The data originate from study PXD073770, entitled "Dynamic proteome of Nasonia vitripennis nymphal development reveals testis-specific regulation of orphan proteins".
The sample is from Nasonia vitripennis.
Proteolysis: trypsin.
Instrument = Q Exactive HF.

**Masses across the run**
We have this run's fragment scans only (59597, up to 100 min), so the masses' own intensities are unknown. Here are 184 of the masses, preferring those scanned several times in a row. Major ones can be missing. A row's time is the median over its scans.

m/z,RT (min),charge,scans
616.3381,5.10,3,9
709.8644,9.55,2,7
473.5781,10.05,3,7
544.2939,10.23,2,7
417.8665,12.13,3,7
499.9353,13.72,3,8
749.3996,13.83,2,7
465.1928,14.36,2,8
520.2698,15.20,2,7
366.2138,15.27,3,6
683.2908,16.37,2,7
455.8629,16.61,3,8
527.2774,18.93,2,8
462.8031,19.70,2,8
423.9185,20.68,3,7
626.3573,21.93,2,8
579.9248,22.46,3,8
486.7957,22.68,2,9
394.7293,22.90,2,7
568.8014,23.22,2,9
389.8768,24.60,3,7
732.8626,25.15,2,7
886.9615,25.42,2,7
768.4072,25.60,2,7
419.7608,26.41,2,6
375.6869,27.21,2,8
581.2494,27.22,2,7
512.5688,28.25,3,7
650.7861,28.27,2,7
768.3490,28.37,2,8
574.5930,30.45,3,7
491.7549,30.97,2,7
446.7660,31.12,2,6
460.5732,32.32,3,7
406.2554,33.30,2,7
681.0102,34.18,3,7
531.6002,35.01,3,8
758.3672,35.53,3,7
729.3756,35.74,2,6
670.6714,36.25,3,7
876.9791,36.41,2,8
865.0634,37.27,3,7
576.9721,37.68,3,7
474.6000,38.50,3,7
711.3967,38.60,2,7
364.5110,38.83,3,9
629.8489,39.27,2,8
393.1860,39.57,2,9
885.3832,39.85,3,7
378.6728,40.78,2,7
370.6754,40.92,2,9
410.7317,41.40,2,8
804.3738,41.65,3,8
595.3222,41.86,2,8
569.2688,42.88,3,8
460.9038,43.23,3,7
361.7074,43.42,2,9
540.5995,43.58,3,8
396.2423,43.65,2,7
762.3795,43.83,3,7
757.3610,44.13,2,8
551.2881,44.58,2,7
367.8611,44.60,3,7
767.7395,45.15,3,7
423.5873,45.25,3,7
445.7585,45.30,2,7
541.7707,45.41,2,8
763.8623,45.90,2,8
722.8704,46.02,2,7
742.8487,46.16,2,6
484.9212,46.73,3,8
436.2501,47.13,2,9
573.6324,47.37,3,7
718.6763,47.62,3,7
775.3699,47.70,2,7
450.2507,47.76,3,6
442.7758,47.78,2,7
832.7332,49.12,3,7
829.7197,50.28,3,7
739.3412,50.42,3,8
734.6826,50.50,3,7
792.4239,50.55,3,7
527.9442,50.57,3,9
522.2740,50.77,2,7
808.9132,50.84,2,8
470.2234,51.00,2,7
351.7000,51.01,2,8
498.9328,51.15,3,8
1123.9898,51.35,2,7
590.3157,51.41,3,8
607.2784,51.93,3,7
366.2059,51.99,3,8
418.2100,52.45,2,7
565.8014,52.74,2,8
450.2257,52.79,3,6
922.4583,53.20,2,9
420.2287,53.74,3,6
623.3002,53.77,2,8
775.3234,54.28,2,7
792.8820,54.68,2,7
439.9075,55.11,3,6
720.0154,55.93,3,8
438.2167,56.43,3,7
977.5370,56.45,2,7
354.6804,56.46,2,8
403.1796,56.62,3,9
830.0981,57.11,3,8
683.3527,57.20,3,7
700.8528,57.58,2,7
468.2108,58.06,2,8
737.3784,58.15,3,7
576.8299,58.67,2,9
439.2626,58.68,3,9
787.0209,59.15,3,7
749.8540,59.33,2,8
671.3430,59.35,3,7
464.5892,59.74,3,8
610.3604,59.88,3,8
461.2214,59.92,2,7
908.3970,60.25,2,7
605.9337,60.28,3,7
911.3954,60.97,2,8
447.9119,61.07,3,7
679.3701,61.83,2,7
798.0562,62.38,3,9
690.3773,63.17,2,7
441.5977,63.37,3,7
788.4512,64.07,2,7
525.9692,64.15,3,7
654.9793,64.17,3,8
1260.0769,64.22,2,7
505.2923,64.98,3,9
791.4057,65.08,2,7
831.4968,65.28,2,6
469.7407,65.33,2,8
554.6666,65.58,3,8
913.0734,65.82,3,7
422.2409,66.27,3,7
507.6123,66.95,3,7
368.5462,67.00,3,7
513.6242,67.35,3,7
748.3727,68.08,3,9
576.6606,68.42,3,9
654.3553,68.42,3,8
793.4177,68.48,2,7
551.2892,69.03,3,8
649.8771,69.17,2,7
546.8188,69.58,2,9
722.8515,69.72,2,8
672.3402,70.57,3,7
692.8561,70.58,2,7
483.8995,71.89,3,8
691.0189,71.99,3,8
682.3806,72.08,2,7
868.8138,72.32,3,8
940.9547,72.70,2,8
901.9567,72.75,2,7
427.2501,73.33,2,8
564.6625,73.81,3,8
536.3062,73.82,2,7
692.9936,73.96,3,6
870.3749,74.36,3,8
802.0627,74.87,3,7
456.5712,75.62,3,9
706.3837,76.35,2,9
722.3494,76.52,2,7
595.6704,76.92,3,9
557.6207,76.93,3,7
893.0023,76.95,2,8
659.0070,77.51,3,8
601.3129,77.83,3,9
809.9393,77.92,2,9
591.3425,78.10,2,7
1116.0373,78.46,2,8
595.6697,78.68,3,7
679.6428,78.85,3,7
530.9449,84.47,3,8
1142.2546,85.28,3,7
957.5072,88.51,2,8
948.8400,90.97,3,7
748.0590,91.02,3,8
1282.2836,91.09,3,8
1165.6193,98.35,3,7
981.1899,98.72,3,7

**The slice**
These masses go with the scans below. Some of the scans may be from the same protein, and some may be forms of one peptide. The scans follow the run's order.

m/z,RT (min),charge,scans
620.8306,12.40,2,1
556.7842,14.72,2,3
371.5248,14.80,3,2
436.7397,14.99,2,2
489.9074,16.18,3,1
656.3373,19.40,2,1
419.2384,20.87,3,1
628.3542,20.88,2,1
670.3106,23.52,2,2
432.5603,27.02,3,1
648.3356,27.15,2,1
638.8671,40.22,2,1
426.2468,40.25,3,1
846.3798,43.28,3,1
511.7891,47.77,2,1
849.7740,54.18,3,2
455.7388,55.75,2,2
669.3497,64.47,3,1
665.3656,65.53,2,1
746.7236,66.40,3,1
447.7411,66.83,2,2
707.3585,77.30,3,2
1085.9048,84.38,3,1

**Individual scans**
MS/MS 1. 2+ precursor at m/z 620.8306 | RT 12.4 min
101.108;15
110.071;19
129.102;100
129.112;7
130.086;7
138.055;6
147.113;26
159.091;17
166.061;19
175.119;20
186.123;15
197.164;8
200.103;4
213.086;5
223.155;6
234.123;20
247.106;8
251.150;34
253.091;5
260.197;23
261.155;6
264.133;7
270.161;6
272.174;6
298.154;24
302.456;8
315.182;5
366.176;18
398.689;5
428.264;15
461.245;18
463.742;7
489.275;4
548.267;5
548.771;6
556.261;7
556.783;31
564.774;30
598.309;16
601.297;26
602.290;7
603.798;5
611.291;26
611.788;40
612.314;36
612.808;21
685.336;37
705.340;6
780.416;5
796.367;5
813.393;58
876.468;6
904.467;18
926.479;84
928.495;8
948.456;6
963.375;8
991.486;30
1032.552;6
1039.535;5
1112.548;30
Candidates:
- KWLQSHSQAR: very high
Protein: Dipeptidyl peptidase 3 (100117644, A0A7M7H393)
Fragment matches:
101.11	a1
110.07	imm. H
129.11	imm. R
159.09	imm. W
175.12	y1
200.10	internal QA
298.15	b2-NH3
315.18	b2
398.69	y7-NH3^2
428.26	b3
461.25	y4
463.74	y8^2
548.27	y9-NH3^2
556.78	y9^2
598.31	y5
612.31	parent-NH3^2
685.34	y6
780.42	b6
796.37	y7-NH3
813.39	y7
926.48	y8
1112.55	y9

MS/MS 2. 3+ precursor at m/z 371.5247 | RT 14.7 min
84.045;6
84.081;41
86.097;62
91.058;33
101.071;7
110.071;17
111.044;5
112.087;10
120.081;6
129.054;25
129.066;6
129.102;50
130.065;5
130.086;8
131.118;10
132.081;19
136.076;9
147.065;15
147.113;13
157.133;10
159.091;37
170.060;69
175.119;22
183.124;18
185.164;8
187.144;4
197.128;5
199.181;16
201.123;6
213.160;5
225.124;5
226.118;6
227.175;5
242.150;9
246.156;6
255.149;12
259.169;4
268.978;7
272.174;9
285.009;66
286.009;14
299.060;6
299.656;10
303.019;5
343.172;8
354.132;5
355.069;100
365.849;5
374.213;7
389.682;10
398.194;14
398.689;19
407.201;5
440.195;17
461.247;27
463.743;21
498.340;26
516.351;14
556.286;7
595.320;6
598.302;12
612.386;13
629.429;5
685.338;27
Relative to scan 1, this peptide measures about 128.09 Da lighter. The peaks in common include scan 1's y1, y4, y5, y6 and y8^2.
Candidates:
- WLQSHSQAR: very high
Protein: Dipeptidyl peptidase 3 (100117644, A0A7M7H393)
Fragment matches:
84.05	imm. Q-NH3
86.10	imm. L/I
101.07	imm. Q
110.07	imm. H
112.09	imm. R-NH3
159.09	imm. W
175.12	y1
246.16	y2
272.17	a2
299.66	y5^2
343.17	y6^2
365.85	parent-NH3^3
374.21	y3
398.19	y7-H2O^2
398.69	y7-NH3^2
407.20	y7^2
461.25	y4
463.74	y8^2
598.30	y5
685.34	y6

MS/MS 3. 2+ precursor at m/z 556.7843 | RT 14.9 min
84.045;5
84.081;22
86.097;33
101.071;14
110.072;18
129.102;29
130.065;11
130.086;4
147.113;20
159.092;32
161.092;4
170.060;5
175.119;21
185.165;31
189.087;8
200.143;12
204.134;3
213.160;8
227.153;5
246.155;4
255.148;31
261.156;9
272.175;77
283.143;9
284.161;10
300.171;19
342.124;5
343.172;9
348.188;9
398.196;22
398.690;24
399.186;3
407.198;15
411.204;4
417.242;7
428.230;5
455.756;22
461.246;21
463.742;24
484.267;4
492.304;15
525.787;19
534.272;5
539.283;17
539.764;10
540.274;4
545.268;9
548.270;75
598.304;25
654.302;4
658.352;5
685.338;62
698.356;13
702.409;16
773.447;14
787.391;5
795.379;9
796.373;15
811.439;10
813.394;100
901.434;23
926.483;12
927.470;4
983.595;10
Same neutral mass as scan 2, at another charge and at about the same time. Recurring here: scan 2's y1, y2, y4, y5, y6, y6^2, y7^2 and y8^2.
Candidates:
- WLQSHSQAR: very high
Protein: Dipeptidyl peptidase 3 (100117644, A0A7M7H393)
Fragment matches:
84.05	imm. Q-NH3
86.10	imm. L/I
101.07	imm. Q
110.07	imm. H
159.09	imm. W
175.12	y1
246.16	y2
272.18	a2
300.17	b2
343.17	y6^2
398.20	y7-H2O^2
398.69	y7-NH3^2
407.20	y7^2
411.20	b3-NH3
428.23	b3
461.25	y4
463.74	y8^2
548.27	parent-NH3^2
598.30	y5
685.34	y6
795.38	y7-H2O
796.37	y7-NH3
813.39	y7
926.48	y8
Likely co-fragmented peptide: VINEISSSHK [z=2] - y1 147.11, b2 213.16, y5 545.27, y6 658.35, y7 787.39, y8 901.43

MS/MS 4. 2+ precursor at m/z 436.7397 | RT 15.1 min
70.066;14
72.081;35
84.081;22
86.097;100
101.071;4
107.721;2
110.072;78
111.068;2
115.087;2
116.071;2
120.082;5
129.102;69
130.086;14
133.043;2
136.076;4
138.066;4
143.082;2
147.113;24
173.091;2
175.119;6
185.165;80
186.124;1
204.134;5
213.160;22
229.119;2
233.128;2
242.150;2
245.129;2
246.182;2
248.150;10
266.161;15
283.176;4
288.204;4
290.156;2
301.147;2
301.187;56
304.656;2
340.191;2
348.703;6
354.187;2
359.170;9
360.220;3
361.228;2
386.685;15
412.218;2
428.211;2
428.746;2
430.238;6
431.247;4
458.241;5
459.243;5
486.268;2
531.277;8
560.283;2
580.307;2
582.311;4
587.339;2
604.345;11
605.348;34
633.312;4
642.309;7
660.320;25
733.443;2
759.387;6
Candidates:
- IVETEPGK: very high
Protein: Dipeptidyl peptidase 3 (100117644, A0A7M7H393)
Fragment matches:
70.07	imm. P
72.08	imm. V
84.08	imm. K-NH3
86.10	imm. L/I
129.10	y1-H2O
130.09	y1-NH3
147.11	y1
185.17	a2
186.12	y2-H2O
204.13	y2
213.16	b2
229.12	internal VE
283.18	y3-H2O
301.19	y3
412.22	y4-H2O
531.28	y5
642.31	y6-H2O
660.32	y6
759.39	y7

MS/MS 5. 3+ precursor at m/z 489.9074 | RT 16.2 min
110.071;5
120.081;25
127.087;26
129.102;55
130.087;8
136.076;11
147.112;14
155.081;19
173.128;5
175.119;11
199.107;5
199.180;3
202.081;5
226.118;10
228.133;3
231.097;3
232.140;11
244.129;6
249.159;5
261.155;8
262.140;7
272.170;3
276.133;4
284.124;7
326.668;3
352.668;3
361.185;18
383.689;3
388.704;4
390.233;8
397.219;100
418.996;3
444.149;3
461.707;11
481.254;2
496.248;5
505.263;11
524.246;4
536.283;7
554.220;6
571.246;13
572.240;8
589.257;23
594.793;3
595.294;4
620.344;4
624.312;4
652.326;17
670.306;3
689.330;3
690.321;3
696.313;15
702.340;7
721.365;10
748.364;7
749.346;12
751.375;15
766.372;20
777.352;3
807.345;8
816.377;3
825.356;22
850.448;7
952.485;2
Candidates:
- KSNDGSLNFDKDK: very high
Protein: Dipeptidyl peptidase 3 (100117644, A0A7M7H393)
Fragment matches:
120.08	imm. F
129.10	y1-H2O
130.09	y1-NH3
147.11	y1
199.11	b2-NH3
244.13	y2-H2O
262.14	y2
326.67	y5^2
383.69	y6^2
390.23	y3
505.26	y4
571.25	b6-H2O
589.26	b6
652.33	y5
670.31	y12^2
702.34	b7
748.36	y6-H2O
749.35	y6-NH3
766.37	y6
816.38	b8

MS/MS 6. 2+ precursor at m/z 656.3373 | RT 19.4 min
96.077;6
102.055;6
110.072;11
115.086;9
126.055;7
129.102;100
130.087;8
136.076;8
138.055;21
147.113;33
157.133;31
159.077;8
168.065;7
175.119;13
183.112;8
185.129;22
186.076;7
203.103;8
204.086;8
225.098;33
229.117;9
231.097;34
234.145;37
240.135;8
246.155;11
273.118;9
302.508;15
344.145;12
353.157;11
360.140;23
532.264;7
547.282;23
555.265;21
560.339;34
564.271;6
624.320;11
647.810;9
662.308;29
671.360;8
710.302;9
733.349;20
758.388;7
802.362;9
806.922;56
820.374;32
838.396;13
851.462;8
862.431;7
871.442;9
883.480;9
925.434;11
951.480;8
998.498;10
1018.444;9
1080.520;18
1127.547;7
Candidates:
- ALEM[Oxidation]YQPSTKK: very high
Protein: Dipeptidyl peptidase 3 (100117644, A0A7M7H393)
Fragment matches:
102.06	imm. E
129.10	y1-H2O
130.09	y1-NH3
136.08	imm. Y
147.11	y1
157.13	a2
185.13	b2
555.27	y9-H2O^2
560.34	y5
564.27	y9^2
851.46	y7
998.50	y8
1127.55	y9

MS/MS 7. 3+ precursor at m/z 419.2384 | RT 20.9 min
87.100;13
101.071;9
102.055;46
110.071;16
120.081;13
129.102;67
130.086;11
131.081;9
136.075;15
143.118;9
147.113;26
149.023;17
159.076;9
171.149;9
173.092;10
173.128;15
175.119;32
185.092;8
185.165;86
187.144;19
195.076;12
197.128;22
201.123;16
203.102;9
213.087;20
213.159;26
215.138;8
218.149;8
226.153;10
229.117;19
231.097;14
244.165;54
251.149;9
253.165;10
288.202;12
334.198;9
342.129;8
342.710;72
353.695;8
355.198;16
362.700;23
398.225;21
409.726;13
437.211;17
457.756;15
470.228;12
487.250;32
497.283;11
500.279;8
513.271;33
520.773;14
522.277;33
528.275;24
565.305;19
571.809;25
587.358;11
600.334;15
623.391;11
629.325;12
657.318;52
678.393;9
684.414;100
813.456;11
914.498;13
Relative to scan 4, this peptide measures about 383.23 Da heavier. Shared peaks include scan 4's b2. Moved by the same mass: that scan's y2 to 587.36 (y5 here), y3 to 684.41 (y6 here), y5 to 914.50 (y8 here).
Candidates:
- IVETEPGKNLR: very high
Protein: Dipeptidyl peptidase 3 (100117644, A0A7M7H393)
Fragment matches:
102.06	imm. E
175.12	y1
185.17	a2
213.16	b2
288.20	y2
334.20	y6-NH3^2
342.71	y6^2
398.23	y7-H2O^2
457.76	y8^2
513.27	y9-H2O^2
522.28	y9^2
571.81	y10^2
587.36	y5
684.41	y6
813.46	y7
914.50	y8
Likely co-fragmented peptide: LREEELNEPK [z=3] - y1 147.11, y2 244.17, y4 487.25, b4 528.28, y5 600.33, b5 657.32

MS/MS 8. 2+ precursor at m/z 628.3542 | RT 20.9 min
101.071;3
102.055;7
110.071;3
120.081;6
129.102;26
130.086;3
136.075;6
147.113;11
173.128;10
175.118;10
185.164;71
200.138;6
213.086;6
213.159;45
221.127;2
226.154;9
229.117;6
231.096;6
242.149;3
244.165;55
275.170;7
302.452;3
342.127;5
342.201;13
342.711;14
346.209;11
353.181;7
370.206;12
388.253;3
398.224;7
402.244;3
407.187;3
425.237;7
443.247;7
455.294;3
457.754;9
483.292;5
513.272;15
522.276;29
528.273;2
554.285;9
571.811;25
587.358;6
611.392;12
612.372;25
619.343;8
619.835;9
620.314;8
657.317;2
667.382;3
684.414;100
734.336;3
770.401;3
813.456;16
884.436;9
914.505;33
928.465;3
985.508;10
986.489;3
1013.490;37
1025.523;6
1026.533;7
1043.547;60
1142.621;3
Same neutral mass as scan 7, at another charge and at about the same time. Recurring here: that scan's y5, y6, y6^2, y7, y8, y8^2, y9^2 and y10^2.
Candidates:
- IVETEPGKNLR: very high
Protein: Dipeptidyl peptidase 3 (100117644, A0A7M7H393)
Fragment matches:
102.06	imm. E
175.12	y1
185.16	a2
213.09	internal ET-H2O
213.16	b2
229.12	internal VE
231.10	internal ET
342.20	b3
342.71	y6^2
398.22	y7-H2O^2
402.24	y3
425.24	b4-H2O
443.25	b4
457.75	y8^2
513.27	y9-H2O^2
522.28	y9^2
554.29	b5-H2O
571.81	y10^2
587.36	y5
619.34	parent-H2O^2
619.84	parent-NH3^2
667.38	y6-NH3
684.41	y6
813.46	y7
914.51	y8
1043.55	y9
1142.62	y10
Likely co-fragmented peptide: LREEELNEPK [z=2] - y1 147.11, y2 244.17, b4 528.27, b5 657.32, b6 770.40, b8 1013.49

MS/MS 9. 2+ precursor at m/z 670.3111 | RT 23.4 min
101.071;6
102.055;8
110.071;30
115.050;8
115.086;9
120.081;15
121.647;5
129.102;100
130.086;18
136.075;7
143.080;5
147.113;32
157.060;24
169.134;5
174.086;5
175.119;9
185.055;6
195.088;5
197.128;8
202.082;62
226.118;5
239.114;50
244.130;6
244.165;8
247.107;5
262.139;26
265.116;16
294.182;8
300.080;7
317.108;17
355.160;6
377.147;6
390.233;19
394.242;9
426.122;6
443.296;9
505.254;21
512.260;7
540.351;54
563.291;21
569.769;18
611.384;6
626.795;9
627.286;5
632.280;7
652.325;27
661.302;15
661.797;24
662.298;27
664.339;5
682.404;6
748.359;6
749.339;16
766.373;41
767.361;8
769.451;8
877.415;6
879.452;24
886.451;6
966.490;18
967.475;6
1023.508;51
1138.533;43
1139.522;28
Relative to scan 5, the neutral mass is about 128.09 Da lighter. Shared peaks include that scan's y1, y2, y3, y4, y5 and y6.
Candidates:
- SNDGSLNFDKDK: very high
Protein: Dipeptidyl peptidase 3 (100117644, A0A7M7H393)
Fragment matches:
120.08	imm. F
129.10	y1-H2O
130.09	y1-NH3
147.11	y1
174.09	a2
185.06	b2-NH3
202.08	b2
244.13	y2-H2O
262.14	y2
300.08	b3-NH3
317.11	b3
377.15	internal NFD
390.23	y3
505.25	y4
512.26	y9^2
569.77	y10^2
626.80	y11^2
652.33	y5
661.30	parent-H2O^2
661.80	parent-NH3^2
662.30	parent-NH3^2 13C
748.36	y6-H2O
749.34	y6-NH3
766.37	y6
879.45	y7
966.49	y8
1023.51	y9
1138.53	y10
Likely co-fragmented peptide: HTPITFGNGNSNSAAPPAKK [z=3] - b2 239.11, y4 443.30, y5 540.35, y6 611.38, y8 769.45

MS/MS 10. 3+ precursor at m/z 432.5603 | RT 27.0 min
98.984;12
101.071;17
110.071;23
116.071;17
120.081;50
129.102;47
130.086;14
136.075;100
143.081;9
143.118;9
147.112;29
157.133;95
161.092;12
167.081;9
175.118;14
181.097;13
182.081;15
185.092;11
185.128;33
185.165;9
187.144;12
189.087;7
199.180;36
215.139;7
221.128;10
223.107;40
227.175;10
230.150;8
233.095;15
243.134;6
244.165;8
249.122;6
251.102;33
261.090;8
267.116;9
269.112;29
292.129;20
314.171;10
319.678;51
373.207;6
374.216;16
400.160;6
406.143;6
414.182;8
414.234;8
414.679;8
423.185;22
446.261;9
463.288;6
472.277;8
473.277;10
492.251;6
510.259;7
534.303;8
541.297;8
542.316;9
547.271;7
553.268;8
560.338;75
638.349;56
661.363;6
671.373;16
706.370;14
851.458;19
Relative to scan 6, this peptide measures about 16.00 Da lighter. The peaks in common include scan 6's b2, y1, y5 and y7.
Candidates:
- ALEMYQPSTKK: very high
Protein: Dipeptidyl peptidase 3 (100117644, A0A7M7H393)
Fragment matches:
101.07	imm. Q
129.10	y1-H2O
130.09	y1-NH3
136.08	imm. Y
147.11	y1
157.13	a2
185.13	b2
314.17	b3
414.23	internal PSTK
446.26	y4-NH3
463.29	y4
547.27	y9-H2O^2
560.34	y5
671.37	y6-NH3
851.46	y7

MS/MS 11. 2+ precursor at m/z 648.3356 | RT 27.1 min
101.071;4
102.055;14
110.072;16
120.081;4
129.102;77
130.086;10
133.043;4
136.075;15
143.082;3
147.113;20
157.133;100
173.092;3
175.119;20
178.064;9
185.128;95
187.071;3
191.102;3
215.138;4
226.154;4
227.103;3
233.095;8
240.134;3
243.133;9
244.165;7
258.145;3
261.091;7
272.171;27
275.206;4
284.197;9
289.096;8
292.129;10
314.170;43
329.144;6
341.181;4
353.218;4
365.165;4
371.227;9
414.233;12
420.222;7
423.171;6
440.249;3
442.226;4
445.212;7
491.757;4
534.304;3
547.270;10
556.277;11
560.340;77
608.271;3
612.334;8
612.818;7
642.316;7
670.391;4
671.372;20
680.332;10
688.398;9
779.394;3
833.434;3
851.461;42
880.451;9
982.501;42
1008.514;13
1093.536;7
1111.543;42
The same neutral mass as scan 10, at another charge and at about the same time. Shared peaks include that scan's b2, b3, y1, y5 and y7.
Candidates:
- ALEMYQPSTKK: very high
Protein: Dipeptidyl peptidase 3 (100117644, A0A7M7H393)
Fragment matches:
101.07	imm. Q
102.06	imm. E
129.10	y1-H2O
130.09	y1-NH3
136.08	imm. Y
147.11	y1
157.13	a2
185.13	b2
215.14	internal LE-CO
233.10	internal EM-CO
243.13	internal LE
261.09	internal EM
275.21	y2
292.13	internal YQ
314.17	b3
414.23	internal PSTK
423.17	internal MYQ
445.21	b4
491.76	y8^2
547.27	y9-H2O^2
556.28	y9^2
560.34	y5
608.27	b5
612.82	y10^2
670.39	y6-H2O
671.37	y6-NH3
688.40	y6
851.46	y7
982.50	y8
1093.54	y9-H2O
1111.54	y9

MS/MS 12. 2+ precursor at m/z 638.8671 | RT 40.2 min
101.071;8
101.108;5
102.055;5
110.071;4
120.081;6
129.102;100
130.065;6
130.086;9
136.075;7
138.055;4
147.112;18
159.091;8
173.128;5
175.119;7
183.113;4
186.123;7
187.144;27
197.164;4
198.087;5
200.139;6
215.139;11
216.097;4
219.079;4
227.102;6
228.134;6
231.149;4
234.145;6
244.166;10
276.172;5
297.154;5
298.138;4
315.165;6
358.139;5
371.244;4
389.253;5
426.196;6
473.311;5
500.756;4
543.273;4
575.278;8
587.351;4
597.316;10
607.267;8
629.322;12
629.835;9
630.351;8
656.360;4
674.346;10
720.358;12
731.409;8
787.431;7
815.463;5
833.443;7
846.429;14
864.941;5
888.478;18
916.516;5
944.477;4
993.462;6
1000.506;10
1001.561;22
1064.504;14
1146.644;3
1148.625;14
Candidates:
- KFLTLVNNAEK: very high
Protein: Dipeptidyl peptidase 3 (100117644, A0A7M7H393)
Fragment matches:
101.11	a1
102.06	imm. E
120.08	imm. F
129.10	y1-H2O
130.09	y1-NH3
147.11	y1
276.17	b2
371.24	b3-H2O
389.25	b3
575.28	y5
630.35	parent-NH3^2
674.35	y6
787.43	y7
888.48	y8
1148.63	y10

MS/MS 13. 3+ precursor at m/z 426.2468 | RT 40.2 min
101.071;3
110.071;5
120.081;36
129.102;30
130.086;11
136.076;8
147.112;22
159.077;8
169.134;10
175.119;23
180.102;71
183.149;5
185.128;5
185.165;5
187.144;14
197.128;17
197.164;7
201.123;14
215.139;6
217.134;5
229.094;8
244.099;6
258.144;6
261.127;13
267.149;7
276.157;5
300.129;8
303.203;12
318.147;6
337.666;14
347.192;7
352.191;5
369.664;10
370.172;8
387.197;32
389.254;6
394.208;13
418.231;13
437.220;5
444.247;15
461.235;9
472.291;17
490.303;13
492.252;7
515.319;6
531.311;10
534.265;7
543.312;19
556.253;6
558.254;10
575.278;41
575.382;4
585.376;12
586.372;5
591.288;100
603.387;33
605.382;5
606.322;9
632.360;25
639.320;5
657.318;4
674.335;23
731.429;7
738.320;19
The same neutral mass as scan 12, at another charge and at about the same time. Recurring here: scan 12's b3, y1 and y5.
Candidates:
- KFLTLVNNAEK: very high
Protein: Dipeptidyl peptidase 3 (100117644, A0A7M7H393)
Fragment matches:
120.08	imm. F
129.10	y1-H2O
130.09	y1-NH3
147.11	y1
258.14	y2-H2O
276.16	y2
300.13	internal NNA
347.19	y3
389.25	b3
461.24	y4
472.29	b4-H2O
490.30	b4
558.25	y5-NH3
575.28	y5
585.38	b5-H2O
603.39	b5
657.32	y6-NH3
Likely co-fragmented peptide: KTDVVVTIDGVK [z=3] - y3 303.20, y4 418.23, b4 444.25, y5 531.31, b5 543.31, y6 632.36, y7 731.43

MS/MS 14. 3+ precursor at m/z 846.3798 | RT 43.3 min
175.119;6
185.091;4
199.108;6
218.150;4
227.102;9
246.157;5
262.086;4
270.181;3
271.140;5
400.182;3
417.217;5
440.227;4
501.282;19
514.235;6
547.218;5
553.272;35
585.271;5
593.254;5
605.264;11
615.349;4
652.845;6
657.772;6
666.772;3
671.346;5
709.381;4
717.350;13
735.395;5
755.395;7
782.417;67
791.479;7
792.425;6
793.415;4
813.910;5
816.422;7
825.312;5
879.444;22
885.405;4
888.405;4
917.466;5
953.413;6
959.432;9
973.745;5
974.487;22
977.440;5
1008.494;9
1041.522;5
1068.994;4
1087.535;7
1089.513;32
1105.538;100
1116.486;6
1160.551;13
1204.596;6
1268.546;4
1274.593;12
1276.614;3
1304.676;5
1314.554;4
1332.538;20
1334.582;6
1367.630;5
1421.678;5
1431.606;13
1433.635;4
Candidates:
- AAQEM[Oxidation]YDKYSEVPESGPHPWAK via the M+1 peak: high
Protein: Dipeptidyl peptidase 3 (100117644, A0A7M7H393)
Fragment matches:
199.11	internal PE-CO
218.15	y2
227.10	internal PE
271.14	b3
400.18	b4
440.23	y8^2
501.28	y4
547.22	b5
553.27	y10^2
593.25	b10-H2O^2
605.26	internal PESGPH
657.77	b11-H2O^2
666.77	b11^2
735.40	y6
792.43	y7
825.31	b7
879.44	y8
953.41	b8
1008.49	y9
1068.99	y18^2
1087.54	y10-H2O
1105.54	y10
1116.49	b9
1204.60	y11
1268.55	b11-CH4SO
1314.55	b11-H2O
1332.54	b11
1431.61	b12

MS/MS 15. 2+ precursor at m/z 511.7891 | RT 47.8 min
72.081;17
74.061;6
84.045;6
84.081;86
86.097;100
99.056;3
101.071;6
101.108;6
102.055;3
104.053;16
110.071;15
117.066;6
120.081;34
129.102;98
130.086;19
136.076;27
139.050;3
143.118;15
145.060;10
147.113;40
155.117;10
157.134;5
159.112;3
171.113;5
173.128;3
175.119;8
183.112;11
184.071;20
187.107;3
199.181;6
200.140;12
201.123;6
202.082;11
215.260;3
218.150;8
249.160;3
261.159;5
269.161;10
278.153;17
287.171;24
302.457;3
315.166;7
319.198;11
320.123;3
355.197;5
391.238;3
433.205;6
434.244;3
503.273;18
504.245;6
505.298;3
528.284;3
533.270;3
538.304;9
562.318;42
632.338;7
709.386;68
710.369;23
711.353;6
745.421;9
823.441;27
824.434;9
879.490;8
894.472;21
Candidates:
- KAIGDFLMK: very high
Protein: Dipeptidyl peptidase 3 (100117644, A0A7M7H393)
Fragment matches:
84.08	imm. K-NH3
86.10	imm. L/I
101.11	a1
104.05	imm. M
120.08	imm. F
129.10	y1-H2O
130.09	y1-NH3
147.11	y1
183.11	b2-NH3
200.14	b2
278.15	y2
320.12	internal GDF
391.24	y3
433.21	internal IGDF
503.27	parent-NH3^2
538.30	y4
632.34	b6
745.42	b7
823.44	y7
894.47	y8
Likely co-fragmented peptide: GSGLFGSVTAK [z=2] - b2 145.06, b3 202.08, y2 218.15, b4 315.17, y3 319.20, y5 505.30, y6 562.32, y7 709.39, y9 879.49

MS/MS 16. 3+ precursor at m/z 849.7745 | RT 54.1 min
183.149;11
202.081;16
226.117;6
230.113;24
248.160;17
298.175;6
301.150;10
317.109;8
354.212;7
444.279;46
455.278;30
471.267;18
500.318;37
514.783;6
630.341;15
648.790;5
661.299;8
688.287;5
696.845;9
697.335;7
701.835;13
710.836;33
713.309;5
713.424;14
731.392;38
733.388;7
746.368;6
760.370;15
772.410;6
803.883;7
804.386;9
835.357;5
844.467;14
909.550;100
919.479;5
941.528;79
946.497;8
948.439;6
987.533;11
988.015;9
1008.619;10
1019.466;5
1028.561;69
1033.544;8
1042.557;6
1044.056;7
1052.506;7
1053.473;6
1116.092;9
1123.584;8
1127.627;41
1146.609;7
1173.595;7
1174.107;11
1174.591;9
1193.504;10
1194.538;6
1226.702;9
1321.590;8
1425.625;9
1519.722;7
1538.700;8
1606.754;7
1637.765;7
Against scan 9, this peptide measures about 1207.69 Da heavier. Shared peaks include scan 9's b2 and b3. Moved by the same mass, divided by the ion's charge: that scan's y9^2 to 1116.09 (y21^2 here), y10^2 to 1173.60 (y22^2 here).
Candidates:
- SNDGSLNFDKDKVVSPITGEPVTK: high
Protein: Dipeptidyl peptidase 3 (100117644, A0A7M7H393)
Fragment matches:
202.08	b2
248.16	y2
298.18	internal SPI
317.11	b3
444.28	y4
471.27	y9^2
514.78	y10^2
630.34	y6
661.30	b12^2
688.29	b7
701.84	b13-H2O^2
710.84	b13^2
731.39	y7
760.37	b14^2
803.88	b15^2
804.39	b15^2 13C
835.36	b8
844.47	y8
941.53	y9
987.53	y18^2
1028.56	y10
1044.06	y19^2
1052.51	b20^2
1116.09	y21^2
1127.63	y11
1173.60	y22^2
1193.50	b11
1226.70	y12
1321.59	b12
1519.72	b14
1606.75	b15

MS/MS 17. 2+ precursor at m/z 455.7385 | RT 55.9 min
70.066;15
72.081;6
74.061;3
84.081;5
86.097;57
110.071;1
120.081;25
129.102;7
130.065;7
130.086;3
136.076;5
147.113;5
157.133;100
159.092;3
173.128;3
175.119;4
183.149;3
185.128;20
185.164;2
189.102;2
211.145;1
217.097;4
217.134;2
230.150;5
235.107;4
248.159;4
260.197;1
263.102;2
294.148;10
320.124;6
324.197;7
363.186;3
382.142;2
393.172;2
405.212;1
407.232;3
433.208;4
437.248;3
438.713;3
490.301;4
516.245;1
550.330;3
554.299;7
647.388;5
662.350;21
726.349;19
Candidates:
- AIGDFLM[Oxidation]K: very high
Protein: Dipeptidyl peptidase 3 (100117644, A0A7M7H393)
Fragment matches:
84.08	imm. K-NH3
86.10	imm. L/I
120.08	imm. F
129.10	y1-H2O
130.09	y1-NH3
147.11	y1
157.13	a2
185.13	b2
230.15	y2-CH4SO
235.11	internal DF-CO
263.10	internal DF
294.15	y2
320.12	internal GDF
407.23	y3
433.21	internal IGDF
490.30	y4-CH4SO
554.30	y4
662.35	y6-CH4SO
726.35	y6

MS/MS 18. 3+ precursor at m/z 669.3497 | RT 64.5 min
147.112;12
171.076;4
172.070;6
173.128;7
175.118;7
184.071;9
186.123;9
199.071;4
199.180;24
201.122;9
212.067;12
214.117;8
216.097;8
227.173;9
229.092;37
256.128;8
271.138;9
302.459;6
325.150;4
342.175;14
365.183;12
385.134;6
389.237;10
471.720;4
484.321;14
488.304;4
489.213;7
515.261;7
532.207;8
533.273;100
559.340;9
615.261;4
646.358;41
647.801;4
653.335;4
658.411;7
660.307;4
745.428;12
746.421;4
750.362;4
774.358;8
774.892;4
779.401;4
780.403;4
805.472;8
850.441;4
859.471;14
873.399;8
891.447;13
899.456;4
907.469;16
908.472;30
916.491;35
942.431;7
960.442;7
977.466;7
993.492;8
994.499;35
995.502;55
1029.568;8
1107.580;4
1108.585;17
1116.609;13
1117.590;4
Candidates:
- QSEGFKNVSLGNVIPASMK: very high
Protein: Dipeptidyl peptidase 3 (100117644, A0A7M7H393)
Fragment matches:
147.11	y1
199.07	b2-NH3
216.10	b2
256.13	internal PAS
271.14	internal GNV
365.18	y3
385.13	b4-NH3
515.26	y5-H2O
532.21	b5-NH3
533.27	y5
646.36	y6
745.43	y7
859.47	y8
873.40	b8-NH3
899.46	y9-NH3
916.49	y9
960.44	b9-NH3
977.47	b9
1029.57	y10
1116.61	y11
Likely co-fragmented peptide: ILPHHQDTGGFFVAVLEK [z=3] - b2 227.17, y3 389.24, y4 488.30, y5 559.34, y6 658.41

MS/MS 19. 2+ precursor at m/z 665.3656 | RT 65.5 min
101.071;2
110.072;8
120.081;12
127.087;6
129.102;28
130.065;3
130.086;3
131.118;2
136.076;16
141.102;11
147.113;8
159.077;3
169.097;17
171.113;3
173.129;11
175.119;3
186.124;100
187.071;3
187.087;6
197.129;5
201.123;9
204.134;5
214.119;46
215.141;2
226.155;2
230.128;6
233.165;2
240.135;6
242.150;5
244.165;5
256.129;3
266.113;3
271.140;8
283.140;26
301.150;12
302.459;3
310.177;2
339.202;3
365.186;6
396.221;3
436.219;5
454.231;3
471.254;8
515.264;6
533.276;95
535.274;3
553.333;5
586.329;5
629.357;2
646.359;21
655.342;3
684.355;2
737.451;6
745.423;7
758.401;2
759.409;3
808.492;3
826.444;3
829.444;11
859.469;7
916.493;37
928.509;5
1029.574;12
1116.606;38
Against scan 18, this peptide measures about 676.31 Da lighter. Shared peaks include that scan's y3, y5, y6, y7, y8, y9, y10 and y11. Moved by the same mass: scan 18's b9 to 301.15 (b3 here).
Candidates:
- NVSLGNVIPASMK: very high
Protein: Dipeptidyl peptidase 3 (100117644, A0A7M7H393)
Fragment matches:
129.10	y1-H2O
130.09	y1-NH3
141.10	internal PA-CO
147.11	y1
159.08	internal AS
169.10	internal PA
171.11	internal LG
173.13	internal SL-CO
186.12	a2
201.12	internal SL
214.12	b2
256.13	internal PAS
271.14	internal GNV
283.14	b3-H2O
301.15	b3
365.19	y3
396.22	b4-H2O
436.22	y4
454.23	b5-NH3
471.25	b5
515.26	y5-H2O
533.28	y5
646.36	y6
745.42	y7
859.47	y8
916.49	y9
1029.57	y10
1116.61	y11

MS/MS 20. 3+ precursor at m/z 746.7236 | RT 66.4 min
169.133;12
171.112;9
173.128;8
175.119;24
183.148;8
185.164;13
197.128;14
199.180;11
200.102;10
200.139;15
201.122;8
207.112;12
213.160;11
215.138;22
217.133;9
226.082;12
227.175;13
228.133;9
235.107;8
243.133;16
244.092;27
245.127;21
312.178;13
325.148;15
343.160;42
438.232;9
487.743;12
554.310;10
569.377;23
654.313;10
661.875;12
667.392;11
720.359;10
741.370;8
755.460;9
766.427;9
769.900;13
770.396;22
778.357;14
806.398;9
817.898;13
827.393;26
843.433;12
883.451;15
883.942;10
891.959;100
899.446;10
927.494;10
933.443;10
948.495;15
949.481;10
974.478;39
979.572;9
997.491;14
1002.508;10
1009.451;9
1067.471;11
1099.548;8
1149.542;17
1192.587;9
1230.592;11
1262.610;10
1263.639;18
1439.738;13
Candidates:
- QDVIPFVSEEDQALLNKHR: very high
Protein: Dipeptidyl peptidase 3 (100117644, A0A7M7H393)
Fragment matches:
175.12	y1
226.08	b2-H2O
244.09	b2
312.18	y2
325.15	b3-H2O
343.16	b3
438.23	b4-H2O
554.31	y4
667.39	y5
720.36	y12^2
769.90	y13^2
770.40	y13^2 13C
843.43	y14^2
883.45	y15-NH3^2
891.96	y15^2
948.50	y16^2
979.57	y8
997.49	b9-H2O
1439.74	y12

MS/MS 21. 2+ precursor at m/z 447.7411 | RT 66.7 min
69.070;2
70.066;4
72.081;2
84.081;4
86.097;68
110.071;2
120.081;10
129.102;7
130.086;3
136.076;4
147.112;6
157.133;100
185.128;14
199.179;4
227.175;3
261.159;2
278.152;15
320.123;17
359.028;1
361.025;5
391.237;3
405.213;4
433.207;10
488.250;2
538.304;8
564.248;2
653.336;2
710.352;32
Against scan 17, this peptide measures about 15.99 Da lighter. Recurring here: that scan's b2 and y1. Moved by the same mass: that scan's y2 to 278.15, y3 to 391.24, y4 to 538.30, y6 to 710.35.
Candidates:
- AIGDFLMK: very high
Protein: Dipeptidyl peptidase 3 (100117644, A0A7M7H393)
Fragment matches:
84.08	imm. K-NH3
86.10	imm. L/I
120.08	imm. F
129.10	y1-H2O
130.09	y1-NH3
147.11	y1
157.13	a2
185.13	b2
261.16	internal FL
278.15	y2
320.12	internal GDF
391.24	y3
433.21	internal IGDF
538.30	y4
653.34	y5
710.35	y6

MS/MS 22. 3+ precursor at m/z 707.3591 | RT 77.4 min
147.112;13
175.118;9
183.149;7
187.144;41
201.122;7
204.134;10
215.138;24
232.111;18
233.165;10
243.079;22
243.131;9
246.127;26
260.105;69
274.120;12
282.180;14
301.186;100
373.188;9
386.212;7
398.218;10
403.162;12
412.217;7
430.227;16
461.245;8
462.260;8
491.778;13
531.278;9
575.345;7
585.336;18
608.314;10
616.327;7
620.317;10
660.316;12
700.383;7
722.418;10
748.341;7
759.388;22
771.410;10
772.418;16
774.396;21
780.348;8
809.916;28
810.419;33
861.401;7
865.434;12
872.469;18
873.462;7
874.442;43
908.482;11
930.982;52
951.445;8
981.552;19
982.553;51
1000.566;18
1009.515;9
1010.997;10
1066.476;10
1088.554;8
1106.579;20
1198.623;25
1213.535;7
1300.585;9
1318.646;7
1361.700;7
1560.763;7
Compared with scan 4, the neutral mass is about 1247.59 Da heavier. Shared peaks include scan 4's y1, y2, y3, y5, y6 and y7.
Candidates:
- VC[Carbamidomethyl]LEAGEDFVKIVETEPGK: very high
Protein: Dipeptidyl peptidase 3 (100117644, A0A7M7H393)
Fragment matches:
147.11	y1
204.13	y2
215.14	internal LE-CO
232.11	a2
243.13	internal LE
246.13	internal C[Carbamidomethyl]L-CO
260.11	b2
274.12	internal C[Carbamidomethyl]L
301.19	y3
373.19	b3
403.16	internal C[Carbamidomethyl]LE
412.22	y4-H2O
430.23	y4
491.78	y9-H2O^2
531.28	y5
660.32	y6
759.39	y7
774.40	y14^2
809.92	y15^2
810.42	y15^2 13C
865.43	y16-H2O^2
872.47	y8
874.44	y16^2
930.98	y17^2
982.55	y9-H2O
1000.57	y9
1011.00	y18^2

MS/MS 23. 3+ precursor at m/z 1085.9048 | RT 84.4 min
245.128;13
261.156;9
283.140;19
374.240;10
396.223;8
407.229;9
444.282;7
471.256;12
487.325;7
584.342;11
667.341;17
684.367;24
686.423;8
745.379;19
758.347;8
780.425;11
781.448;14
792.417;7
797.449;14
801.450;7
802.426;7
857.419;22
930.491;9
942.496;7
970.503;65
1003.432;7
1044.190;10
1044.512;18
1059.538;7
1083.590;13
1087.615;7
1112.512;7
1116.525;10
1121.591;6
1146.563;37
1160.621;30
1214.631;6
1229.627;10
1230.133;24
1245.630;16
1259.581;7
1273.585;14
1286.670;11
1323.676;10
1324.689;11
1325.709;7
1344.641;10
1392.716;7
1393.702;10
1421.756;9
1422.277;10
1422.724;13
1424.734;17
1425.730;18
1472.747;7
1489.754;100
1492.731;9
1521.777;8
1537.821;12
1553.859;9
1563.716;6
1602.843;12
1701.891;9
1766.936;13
Candidates:
- NVSLGNVIPASMKQDVIPFVSEEDQALLNK: very high
Protein: Dipeptidyl peptidase 3 (100117644, A0A7M7H393)
Fragment matches:
245.13	internal PF
261.16	y2
283.14	b3-H2O
374.24	y3
396.22	b4-H2O
471.26	b5
487.33	y4
667.34	b7-NH3
684.37	b7
686.42	y6
745.38	y13^2
780.43	b8-NH3
797.45	b8
801.45	y7
930.49	y8
1059.54	y9
1146.56	y10
1230.13	y22^2
1245.63	y11
1286.67	y23^2
1392.72	y12
1421.76	y26^2
1422.72	b14-NH3
1472.75	y13-NH3
1489.75	y13
1521.78	y28^2
1602.84	y14
1701.89	y15
1766.94	b17

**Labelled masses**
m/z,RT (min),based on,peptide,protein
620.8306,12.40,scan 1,KWLQSHSQAR,Dipeptidyl peptidase 3 (A0A7M7H393)
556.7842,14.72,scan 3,WLQSHSQAR,Dipeptidyl peptidase 3 (A0A7M7H393)
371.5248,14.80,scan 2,WLQSHSQAR,Dipeptidyl peptidase 3 (A0A7M7H393)
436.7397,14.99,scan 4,IVETEPGK,Dipeptidyl peptidase 3 (A0A7M7H393)
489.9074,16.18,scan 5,KSNDGSLNFDKDK,Dipeptidyl peptidase 3 (A0A7M7H393)
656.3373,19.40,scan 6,ALEM[Oxidation]YQPSTKK,Dipeptidyl peptidase 3 (A0A7M7H393)
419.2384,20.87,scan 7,IVETEPGKNLR,Dipeptidyl peptidase 3 (A0A7M7H393)
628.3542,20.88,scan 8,IVETEPGKNLR,Dipeptidyl peptidase 3 (A0A7M7H393)
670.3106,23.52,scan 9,SNDGSLNFDKDK,Dipeptidyl peptidase 3 (A0A7M7H393)
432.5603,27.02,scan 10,ALEMYQPSTKK,Dipeptidyl peptidase 3 (A0A7M7H393)
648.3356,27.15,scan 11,ALEMYQPSTKK,Dipeptidyl peptidase 3 (A0A7M7H393)
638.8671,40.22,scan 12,KFLTLVNNAEK,Dipeptidyl peptidase 3 (A0A7M7H393)
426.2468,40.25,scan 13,KFLTLVNNAEK,Dipeptidyl peptidase 3 (A0A7M7H393)
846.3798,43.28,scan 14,AAQEM[Oxidation]YDKYSEVPESGPHPWAK via the M+1 peak,Dipeptidyl peptidase 3 (A0A7M7H393)
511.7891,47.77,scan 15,KAIGDFLMK,Dipeptidyl peptidase 3 (A0A7M7H393)
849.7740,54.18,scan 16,SNDGSLNFDKDKVVSPITGEPVTK,Dipeptidyl peptidase 3 (A0A7M7H393)
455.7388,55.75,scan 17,AIGDFLM[Oxidation]K,Dipeptidyl peptidase 3 (A0A7M7H393)
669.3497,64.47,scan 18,QSEGFKNVSLGNVIPASMK,Dipeptidyl peptidase 3 (A0A7M7H393)
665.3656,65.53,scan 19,NVSLGNVIPASMK,Dipeptidyl peptidase 3 (A0A7M7H393)
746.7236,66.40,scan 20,QDVIPFVSEEDQALLNKHR,Dipeptidyl peptidase 3 (A0A7M7H393)
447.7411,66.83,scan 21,AIGDFLMK,Dipeptidyl peptidase 3 (A0A7M7H393)
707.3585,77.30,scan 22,VC[Carbamidomethyl]LEAGEDFVKIVETEPGK,Dipeptidyl peptidase 3 (A0A7M7H393)
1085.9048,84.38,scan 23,NVSLGNVIPASMKQDVIPFVSEEDQALLNK,Dipeptidyl peptidase 3 (A0A7M7H393)

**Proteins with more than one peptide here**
- Scans 1, 2, 3, 4, 5, 6, 7, 8, 9, 10, 11, 12, 13, 14, 15, 16, 17, 18, 19, 20, 21, 22 and 23: 17 peptides of Dipeptidyl peptidase 3 (100117644, A0A7M7H393). These scans cover residues 395-405, 453-490, 514-538, 605-624, 630-651, 665-673 and 685-706 of its 781 residues.